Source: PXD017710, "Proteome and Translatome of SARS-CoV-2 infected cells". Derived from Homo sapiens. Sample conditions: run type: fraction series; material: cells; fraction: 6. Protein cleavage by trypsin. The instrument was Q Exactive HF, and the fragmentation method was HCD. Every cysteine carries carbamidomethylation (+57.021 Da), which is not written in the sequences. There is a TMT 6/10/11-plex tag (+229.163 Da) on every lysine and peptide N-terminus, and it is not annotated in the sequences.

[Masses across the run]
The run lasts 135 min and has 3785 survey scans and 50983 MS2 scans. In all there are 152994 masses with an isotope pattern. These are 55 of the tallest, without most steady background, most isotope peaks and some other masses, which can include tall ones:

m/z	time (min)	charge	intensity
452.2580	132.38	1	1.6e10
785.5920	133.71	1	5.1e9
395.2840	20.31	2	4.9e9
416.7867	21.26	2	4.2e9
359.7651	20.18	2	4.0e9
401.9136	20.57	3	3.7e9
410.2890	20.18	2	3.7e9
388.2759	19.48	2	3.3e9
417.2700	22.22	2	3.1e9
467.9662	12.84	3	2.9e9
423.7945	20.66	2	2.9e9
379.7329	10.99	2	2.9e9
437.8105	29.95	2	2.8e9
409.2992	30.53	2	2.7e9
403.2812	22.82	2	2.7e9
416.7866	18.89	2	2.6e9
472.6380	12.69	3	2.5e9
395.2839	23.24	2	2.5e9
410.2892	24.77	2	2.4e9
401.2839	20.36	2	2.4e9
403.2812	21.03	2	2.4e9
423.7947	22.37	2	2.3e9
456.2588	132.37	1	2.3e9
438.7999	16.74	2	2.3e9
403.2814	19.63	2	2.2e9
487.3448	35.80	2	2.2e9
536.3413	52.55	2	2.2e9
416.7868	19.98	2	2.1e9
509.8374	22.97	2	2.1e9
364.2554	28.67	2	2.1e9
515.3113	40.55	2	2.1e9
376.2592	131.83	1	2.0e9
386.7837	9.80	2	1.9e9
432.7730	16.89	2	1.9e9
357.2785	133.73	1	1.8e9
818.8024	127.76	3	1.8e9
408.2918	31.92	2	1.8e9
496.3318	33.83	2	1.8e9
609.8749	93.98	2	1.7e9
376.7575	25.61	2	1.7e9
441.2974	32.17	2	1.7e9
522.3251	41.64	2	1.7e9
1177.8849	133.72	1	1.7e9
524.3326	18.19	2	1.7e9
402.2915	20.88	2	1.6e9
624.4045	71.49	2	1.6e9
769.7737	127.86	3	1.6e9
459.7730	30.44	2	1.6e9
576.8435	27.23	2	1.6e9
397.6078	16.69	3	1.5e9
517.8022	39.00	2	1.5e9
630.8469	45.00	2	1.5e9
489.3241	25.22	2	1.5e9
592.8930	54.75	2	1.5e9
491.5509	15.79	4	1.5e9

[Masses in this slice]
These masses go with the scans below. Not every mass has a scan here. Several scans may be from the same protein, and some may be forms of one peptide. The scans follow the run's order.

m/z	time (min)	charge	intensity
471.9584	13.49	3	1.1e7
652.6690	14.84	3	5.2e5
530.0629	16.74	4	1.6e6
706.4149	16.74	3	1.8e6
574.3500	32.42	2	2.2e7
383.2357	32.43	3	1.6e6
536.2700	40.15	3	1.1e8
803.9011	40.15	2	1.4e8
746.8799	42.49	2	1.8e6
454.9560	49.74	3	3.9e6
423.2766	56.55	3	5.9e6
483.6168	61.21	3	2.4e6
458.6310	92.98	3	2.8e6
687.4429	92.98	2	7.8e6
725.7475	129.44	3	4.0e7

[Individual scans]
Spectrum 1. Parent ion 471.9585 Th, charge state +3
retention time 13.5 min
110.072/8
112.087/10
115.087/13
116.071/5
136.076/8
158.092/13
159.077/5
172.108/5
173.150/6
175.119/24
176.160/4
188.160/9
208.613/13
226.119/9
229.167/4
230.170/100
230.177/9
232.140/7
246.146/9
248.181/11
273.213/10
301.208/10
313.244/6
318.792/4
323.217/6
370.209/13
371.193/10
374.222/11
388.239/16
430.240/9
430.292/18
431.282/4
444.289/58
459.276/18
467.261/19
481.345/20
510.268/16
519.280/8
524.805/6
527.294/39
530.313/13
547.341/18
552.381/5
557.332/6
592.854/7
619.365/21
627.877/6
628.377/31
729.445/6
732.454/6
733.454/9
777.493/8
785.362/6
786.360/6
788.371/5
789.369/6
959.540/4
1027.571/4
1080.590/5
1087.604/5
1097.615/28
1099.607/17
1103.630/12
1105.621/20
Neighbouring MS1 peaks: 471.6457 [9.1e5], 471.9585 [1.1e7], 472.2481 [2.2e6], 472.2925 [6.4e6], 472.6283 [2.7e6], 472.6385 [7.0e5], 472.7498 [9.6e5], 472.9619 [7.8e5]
Candidate peptides:
- ASAAKPPTGR: 0.99
Annotation:
112.09,immonium R-NH3
158.09,y1-NH3
175.12,y1
230.17,intact tag
232.14,y2
273.21,a1
301.21,b1
388.24,b2
430.24,y4
431.28,a3
444.29,b5 2+
459.28,b3
510.27,y5-NH3
527.29,y5
530.31,b4
557.33,y9 2+

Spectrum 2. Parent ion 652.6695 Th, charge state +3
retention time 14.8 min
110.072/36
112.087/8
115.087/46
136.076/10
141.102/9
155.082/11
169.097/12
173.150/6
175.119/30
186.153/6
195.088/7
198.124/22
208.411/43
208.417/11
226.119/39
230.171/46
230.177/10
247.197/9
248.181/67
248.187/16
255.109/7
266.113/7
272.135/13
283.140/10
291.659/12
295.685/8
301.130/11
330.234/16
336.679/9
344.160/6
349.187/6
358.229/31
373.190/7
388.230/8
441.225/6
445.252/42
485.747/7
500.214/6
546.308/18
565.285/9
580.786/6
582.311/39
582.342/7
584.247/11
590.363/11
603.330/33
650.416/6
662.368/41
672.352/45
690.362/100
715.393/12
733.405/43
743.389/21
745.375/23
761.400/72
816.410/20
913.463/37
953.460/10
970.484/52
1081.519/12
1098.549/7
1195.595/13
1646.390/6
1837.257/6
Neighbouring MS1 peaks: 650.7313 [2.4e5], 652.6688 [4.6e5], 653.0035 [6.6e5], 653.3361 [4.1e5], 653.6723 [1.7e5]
Candidate peptides:
- QSTGSAPQGPAYHGVNR: 0.99
Annotation:
110.07,immonium H
112.09,immonium R-NH3
136.08,immonium Y
141.10,internal AP-CO
155.08,internal GP
169.10,internal AP
175.12,y1
195.09,internal HG
198.12,internal PQ-CO
226.12,internal PQ
230.17,intact tag
272.14,y2-NH3
283.14,internal PQG
291.66,y5 2+
301.13,internal YH
330.23,a1
358.23,b1
373.19,y6 2+
388.23,y3
485.75,y9 2+
546.31,b3
565.29,y5-NH3
582.31,y5
603.33,b4
662.37,a5
672.35,b5-H2O
690.36,b5
733.41,a6
743.39,b6-H2O
745.38,y6
761.40,b6
816.41,y7
913.46,y8
953.46,y9-NH3
970.48,y9
1081.52,y10-NH3
1098.55,y10
1195.60,y11

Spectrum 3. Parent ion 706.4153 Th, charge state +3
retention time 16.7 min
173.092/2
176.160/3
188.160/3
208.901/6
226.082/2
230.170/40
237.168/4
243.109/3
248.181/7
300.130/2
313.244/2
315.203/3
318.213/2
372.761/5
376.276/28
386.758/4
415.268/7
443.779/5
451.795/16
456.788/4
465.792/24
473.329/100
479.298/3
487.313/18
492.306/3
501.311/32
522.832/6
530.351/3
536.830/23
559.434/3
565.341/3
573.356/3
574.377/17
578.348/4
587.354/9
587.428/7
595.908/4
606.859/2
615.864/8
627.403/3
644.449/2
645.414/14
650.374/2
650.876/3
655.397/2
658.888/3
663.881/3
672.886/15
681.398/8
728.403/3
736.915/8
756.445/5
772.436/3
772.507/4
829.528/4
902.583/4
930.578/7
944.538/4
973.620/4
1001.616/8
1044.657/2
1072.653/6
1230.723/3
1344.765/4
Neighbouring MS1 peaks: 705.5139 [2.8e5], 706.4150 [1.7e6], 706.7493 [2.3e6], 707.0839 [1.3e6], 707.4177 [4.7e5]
Candidate peptides:
- KGQGTAATGNQATPK: 0.99
Annotation:
173.09,internal TA
230.17,intact tag
237.17,y2 2+
243.11,internal NQ
300.13,internal GNQ
376.28,y1
386.76,b3 2+
415.27,b4 2+
456.79,b5-H2O 2+
465.79,b5 2+
473.33,y2
492.31,b6-H2O 2+
501.31,b6 2+
536.83,b7 2+
559.43,a1
574.38,y3
578.35,b8-H2O 2+
587.35,b8 2+
587.43,b1
606.86,b9-H2O 2+
615.86,b9 2+
627.40,y4-H2O
644.45,b2
645.41,y4
663.88,b10-H2O 2+
672.89,b10 2+
728.40,b11-NH3 2+
736.92,b11 2+
756.45,y5-NH3
772.44,b12 2+
772.51,b3
829.53,b4
902.58,a5
930.58,b5
944.54,y7
973.62,a6
1001.62,b6
1044.66,a7
1072.65,b7
1230.72,b9
1344.77,b10

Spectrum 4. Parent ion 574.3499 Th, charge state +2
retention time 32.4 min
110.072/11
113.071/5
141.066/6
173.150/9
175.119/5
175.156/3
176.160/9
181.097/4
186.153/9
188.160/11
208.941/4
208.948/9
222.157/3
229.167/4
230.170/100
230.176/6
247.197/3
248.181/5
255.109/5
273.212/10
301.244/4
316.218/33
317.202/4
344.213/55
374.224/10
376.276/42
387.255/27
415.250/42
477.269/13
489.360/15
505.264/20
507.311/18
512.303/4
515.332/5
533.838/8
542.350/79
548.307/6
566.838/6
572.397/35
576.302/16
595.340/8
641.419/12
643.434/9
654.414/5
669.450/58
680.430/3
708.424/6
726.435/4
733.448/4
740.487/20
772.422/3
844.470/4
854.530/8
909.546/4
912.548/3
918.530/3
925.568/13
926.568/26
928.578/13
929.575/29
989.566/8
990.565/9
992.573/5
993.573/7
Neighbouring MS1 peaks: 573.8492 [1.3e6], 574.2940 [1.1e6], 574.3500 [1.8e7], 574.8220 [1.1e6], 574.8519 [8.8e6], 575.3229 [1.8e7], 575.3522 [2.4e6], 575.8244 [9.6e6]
Candidate peptides:
- SGMAPVK: 0.95
Annotation:
230.17,intact tag
317.20,b1
374.22,b2
376.28,y1
477.27,a3
505.26,b3
548.31,a4
572.40,y3
576.30,b4
643.43,y4
772.42,b6

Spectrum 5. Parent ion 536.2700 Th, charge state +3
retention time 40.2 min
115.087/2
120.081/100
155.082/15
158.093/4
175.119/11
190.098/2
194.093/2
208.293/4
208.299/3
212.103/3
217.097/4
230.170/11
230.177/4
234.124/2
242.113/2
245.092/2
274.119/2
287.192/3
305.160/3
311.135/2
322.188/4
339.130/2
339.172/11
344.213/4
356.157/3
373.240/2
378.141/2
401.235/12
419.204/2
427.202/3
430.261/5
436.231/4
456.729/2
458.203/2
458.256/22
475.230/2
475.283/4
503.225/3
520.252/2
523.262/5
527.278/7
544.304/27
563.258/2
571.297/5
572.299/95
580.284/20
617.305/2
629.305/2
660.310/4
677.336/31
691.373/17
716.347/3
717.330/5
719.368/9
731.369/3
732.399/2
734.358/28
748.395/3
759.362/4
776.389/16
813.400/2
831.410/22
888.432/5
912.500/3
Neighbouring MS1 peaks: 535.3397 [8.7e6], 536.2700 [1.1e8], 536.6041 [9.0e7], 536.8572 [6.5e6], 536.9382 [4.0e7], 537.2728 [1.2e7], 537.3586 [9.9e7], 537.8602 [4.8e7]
Candidate peptides:
- GGGGNFGPGPGSNFR: 0.99
Annotation:
120.08,immonium F
155.08,internal GP
158.09,y1-NH3
175.12,y1
212.10,internal GPG
230.17,intact tag
242.11,internal PGS
287.19,b1
305.16,y2-NH3
322.19,y2
339.17,y6 2+
344.21,b2
356.16,internal PGSN
373.24,a3
401.24,b3
419.20,y3-NH3
430.26,a4
436.23,y3
458.26,b4
503.23,internal PGSNF
523.26,y4
544.30,a5
563.26,y5-NH3
572.30,b5
580.28,y5
660.31,y6-NH3
677.34,y6
691.37,a6
716.35,y7-H2O
717.33,y7-NH3
719.37,b6
734.36,y7
748.40,a7
759.36,b7-NH3
776.39,b7
813.40,y8-H2O
831.41,y8
888.43,y9

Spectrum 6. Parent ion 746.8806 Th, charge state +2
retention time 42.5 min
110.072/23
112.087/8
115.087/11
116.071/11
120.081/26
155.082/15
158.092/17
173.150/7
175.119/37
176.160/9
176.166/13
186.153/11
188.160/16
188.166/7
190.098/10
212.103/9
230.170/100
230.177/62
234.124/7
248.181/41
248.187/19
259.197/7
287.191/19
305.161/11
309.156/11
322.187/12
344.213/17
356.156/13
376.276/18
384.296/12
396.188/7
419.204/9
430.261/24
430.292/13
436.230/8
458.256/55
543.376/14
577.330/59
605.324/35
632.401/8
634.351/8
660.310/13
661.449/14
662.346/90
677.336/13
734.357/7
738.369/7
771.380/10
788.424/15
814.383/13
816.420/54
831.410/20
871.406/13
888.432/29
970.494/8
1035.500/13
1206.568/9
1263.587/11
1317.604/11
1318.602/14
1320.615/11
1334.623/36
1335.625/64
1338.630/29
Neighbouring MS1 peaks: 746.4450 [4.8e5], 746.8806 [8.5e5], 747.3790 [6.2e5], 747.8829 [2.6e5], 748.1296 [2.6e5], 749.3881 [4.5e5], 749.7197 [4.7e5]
Relative to scan 5, this peptide measures about 114.04 Da lighter. The peaks in common include that scan's b2, y1, y2, y3, y6, y7, y8 and y9. Shifted by that mass: that scan's b5 to 458.26 (b3 here), b6 to 605.32 (b4 here), b7 to 662.35 (b5 here).
Candidate peptides:
- GGNFGPGPGSNFR: 0.99
Annotation:
112.09,immonium R-NH3
120.08,immonium F
155.08,internal GP
158.09,y1-NH3
175.12,y1
212.10,internal GPG
230.17,intact tag
259.20,a1
287.19,b1
305.16,y2-NH3
309.16,internal GPGP
322.19,y2
344.21,b2
356.16,internal PGSN
396.19,internal PGPGS
419.20,y3-NH3
430.26,a3
436.23,y3
458.26,b3
577.33,a4
605.32,b4
634.35,a5
660.31,y6-NH3
662.35,b5
677.34,y6
734.36,y7
738.37,precursor-NH3 2+
788.42,a7
814.38,y8-NH3
816.42,b7
831.41,y8
871.41,y9-NH3
888.43,y9
970.49,b9
1035.50,y10
1206.57,y12

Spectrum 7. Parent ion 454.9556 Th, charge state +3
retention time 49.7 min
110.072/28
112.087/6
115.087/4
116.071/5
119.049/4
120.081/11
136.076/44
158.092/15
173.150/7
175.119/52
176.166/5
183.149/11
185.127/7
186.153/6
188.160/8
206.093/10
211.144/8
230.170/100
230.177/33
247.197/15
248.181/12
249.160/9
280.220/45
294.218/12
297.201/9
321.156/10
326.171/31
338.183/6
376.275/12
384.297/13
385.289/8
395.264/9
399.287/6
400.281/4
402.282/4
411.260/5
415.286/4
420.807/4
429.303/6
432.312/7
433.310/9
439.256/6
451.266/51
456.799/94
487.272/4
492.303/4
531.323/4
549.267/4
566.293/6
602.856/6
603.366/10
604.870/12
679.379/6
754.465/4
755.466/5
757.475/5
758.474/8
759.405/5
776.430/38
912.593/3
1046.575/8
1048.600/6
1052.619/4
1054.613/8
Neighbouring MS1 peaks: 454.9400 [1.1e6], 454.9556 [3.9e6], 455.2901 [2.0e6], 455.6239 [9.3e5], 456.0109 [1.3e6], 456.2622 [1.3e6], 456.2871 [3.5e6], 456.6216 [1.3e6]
Candidate peptides:
- KPLDLYR: 0.99
Annotation:
112.09,immonium R-NH3
136.08,immonium Y
158.09,y1-NH3
175.12,y1
230.17,intact tag
294.22,b1 2+
321.16,y2-NH3
326.17,internal PLD
338.18,y2
399.29,b3 2+
439.26,internal PLDL
451.27,y3
456.80,b4 2+
549.27,y4-NH3
566.29,y4
679.38,y5
759.41,y6-NH3
776.43,y6
912.59,b4

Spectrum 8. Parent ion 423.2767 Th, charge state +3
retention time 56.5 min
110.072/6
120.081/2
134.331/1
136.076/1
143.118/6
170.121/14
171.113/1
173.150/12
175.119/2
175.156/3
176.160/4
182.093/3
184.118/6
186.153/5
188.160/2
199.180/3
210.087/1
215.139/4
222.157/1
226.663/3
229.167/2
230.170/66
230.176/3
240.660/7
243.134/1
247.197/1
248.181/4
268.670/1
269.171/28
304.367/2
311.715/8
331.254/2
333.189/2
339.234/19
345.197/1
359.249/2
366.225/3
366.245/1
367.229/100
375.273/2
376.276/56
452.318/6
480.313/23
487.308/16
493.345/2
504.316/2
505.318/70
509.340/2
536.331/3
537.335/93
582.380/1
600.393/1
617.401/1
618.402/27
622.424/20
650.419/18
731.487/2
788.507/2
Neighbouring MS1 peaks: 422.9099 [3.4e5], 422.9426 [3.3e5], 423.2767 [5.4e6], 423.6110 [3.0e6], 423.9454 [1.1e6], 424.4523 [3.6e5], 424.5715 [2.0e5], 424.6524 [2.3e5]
Candidate peptides:
- HLGLLEK: 0.99
Annotation:
110.07,immonium H
143.12,internal LG-CO
171.11,internal LG
184.12,b1 2+
215.14,internal LE-CO
230.17,intact tag
240.66,b2 2+
243.13,internal LE
269.17,b3 2+
339.23,a1
359.25,y1-NH3
366.25,y4 2+
367.23,b1
376.28,y1
452.32,a2
480.31,b2
487.31,y2-H2O
505.32,y2
509.34,a3
537.34,b3
600.39,y3-H2O
618.40,y3
622.42,a4
650.42,b4
731.49,y4
788.51,y5

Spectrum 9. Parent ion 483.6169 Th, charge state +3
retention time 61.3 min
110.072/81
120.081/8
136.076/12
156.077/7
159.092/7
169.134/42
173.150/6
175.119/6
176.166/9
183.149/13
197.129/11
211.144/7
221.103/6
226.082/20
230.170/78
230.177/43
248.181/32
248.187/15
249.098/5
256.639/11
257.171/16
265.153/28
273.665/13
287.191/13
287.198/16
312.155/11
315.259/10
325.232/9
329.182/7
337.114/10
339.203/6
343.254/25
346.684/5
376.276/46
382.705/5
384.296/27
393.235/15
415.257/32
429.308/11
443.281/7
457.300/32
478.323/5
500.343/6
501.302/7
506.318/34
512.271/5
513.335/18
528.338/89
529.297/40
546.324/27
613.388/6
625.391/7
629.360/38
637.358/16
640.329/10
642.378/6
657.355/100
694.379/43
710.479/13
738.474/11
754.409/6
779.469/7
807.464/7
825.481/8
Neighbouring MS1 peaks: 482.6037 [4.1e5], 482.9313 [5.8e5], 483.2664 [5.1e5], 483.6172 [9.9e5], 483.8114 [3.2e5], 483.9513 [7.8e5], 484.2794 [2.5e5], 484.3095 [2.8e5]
Candidate peptides:
- LYMGLEHK: 0.99
Annotation:
110.07,immonium H
136.08,immonium Y
230.17,intact tag
257.17,y2 2+
315.26,a1
343.25,b1
376.28,y1
478.32,a2
506.32,b2
513.34,y2
637.36,b3
642.38,y3
694.38,b4
779.47,a5
807.46,b5

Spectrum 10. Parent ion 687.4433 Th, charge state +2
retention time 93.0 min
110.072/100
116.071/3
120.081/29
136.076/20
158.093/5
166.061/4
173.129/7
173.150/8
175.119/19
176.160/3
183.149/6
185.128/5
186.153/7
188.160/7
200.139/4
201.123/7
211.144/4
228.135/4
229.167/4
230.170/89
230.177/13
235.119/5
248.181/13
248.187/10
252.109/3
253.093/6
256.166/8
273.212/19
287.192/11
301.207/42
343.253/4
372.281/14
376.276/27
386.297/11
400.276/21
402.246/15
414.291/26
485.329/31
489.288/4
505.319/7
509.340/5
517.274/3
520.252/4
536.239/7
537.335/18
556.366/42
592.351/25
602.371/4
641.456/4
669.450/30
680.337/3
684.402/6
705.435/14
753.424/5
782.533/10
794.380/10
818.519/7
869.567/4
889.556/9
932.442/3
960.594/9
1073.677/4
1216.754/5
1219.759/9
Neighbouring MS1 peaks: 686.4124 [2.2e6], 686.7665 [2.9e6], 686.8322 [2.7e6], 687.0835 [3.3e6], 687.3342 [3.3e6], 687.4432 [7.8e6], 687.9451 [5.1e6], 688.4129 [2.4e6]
Candidate peptides:
- AIAALISEK: 0.99
Annotation:
230.17,intact tag
256.17,internal IAA
273.21,a1
301.21,b1
376.28,y1
386.30,a2
414.29,b2
485.33,b3
505.32,y2
556.37,b4
592.35,y3
641.46,a5
669.45,b5
705.44,y4
782.53,b6
818.52,y5
869.57,b7
889.56,y6
960.59,y7
1073.68,y8

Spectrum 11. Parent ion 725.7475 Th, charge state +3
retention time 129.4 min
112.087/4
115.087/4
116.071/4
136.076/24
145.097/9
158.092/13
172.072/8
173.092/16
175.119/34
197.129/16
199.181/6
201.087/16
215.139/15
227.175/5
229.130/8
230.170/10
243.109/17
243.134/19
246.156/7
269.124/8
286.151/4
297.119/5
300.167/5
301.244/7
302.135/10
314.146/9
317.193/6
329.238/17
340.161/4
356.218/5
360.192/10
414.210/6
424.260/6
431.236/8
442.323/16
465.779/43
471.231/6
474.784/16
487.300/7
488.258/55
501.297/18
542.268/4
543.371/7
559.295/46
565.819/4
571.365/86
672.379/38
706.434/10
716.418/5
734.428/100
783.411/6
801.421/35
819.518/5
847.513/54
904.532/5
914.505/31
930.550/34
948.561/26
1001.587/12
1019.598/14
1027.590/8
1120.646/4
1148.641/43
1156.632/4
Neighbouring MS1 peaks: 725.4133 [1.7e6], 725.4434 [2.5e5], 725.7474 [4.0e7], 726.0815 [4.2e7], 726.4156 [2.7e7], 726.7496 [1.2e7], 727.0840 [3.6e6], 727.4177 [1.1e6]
Candidate peptides:
- VLEYLTAEILELAGNAAR: 0.99
Annotation:
112.09,immonium R-NH3
136.08,immonium Y
145.10,internal TA-CO
158.09,y1-NH3
172.07,internal GN
173.09,internal TA
175.12,y1
197.13,internal LT-H2O
199.18,internal IL-CO
201.09,internal AE
215.14,internal LT
227.18,internal IL
229.13,y2-NH3
230.17,intact tag
243.11,internal AGN
243.13,internal LE
246.16,y2
300.17,y3-NH3
301.24,a1
302.14,internal TAE
314.15,internal AGNA
317.19,y3
329.24,b1
356.22,internal EIL
414.21,y4-NH3
431.24,y4
442.32,b2
471.23,y5-NH3
488.26,y5
542.27,y6-NH3
543.37,a3
559.30,y6
571.37,b3
672.38,y7
706.43,a4
716.42,b4-H2O
734.43,b4
783.41,y8-H2O
801.42,y8
819.52,a5
847.51,b5
914.51,y9
930.55,b6-H2O
948.56,b6
1001.59,b7-H2O
1019.60,b7
1027.59,y10
1120.65,a8
1148.64,b8
1156.63,y11

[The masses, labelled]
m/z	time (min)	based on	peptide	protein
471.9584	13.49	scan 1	ASAAKPPTGR	COBL (or a close relative)
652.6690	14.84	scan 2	QSTGSAPQGPAYHGVNR	ARID1A
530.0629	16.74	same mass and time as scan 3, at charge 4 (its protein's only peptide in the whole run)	KGQGTAATGNQATPK	FKBP15 (rests on one peptide)
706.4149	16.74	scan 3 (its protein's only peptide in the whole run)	KGQGTAATGNQATPK	FKBP15 (rests on one peptide)
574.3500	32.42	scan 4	SGMAPVK	DNAJC10
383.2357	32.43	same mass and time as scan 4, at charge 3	SGMAPVK	DNAJC10
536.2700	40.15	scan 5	GGGGNFGPGPGSNFR	HNRNPA2B1
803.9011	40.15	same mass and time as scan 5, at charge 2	GGGGNFGPGPGSNFR	HNRNPA2B1
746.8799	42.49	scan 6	GGNFGPGPGSNFR	HNRNPA2B1
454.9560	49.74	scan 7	KPLDLYR	ARID1A
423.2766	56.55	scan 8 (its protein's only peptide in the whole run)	HLGLLEK	UTP11 (rests on one peptide)
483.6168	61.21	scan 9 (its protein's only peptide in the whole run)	LYMGLEHK	SMYD2 (rests on one peptide)
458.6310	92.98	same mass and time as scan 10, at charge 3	AIAALISEK	DNAJC10
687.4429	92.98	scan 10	AIAALISEK	DNAJC10
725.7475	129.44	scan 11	VLEYLTAEILELAGNAAR	H2AC6 (or a close relative)

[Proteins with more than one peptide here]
- Scans 2 and 7: 2 peptides of AT-rich interactive domain-containing protein 1A (ARID1A, O14497). These scans cover residues 1047-1053 and 1512-1528 of its 2285 residues.
- Scans 4 and 10: 2 peptides of DnaJ homolog subfamily C member 10 (DNAJC10, Q8IXB1). These scans cover residues 209-215 and 770-778 of its 793 residues.
- Scans 5 and 6: 2 peptides of Heterogeneous nuclear ribonucleoproteins A2/B1 (HNRNPA2B1, P22626). These scans cover residues 214-228 of its 353 residues.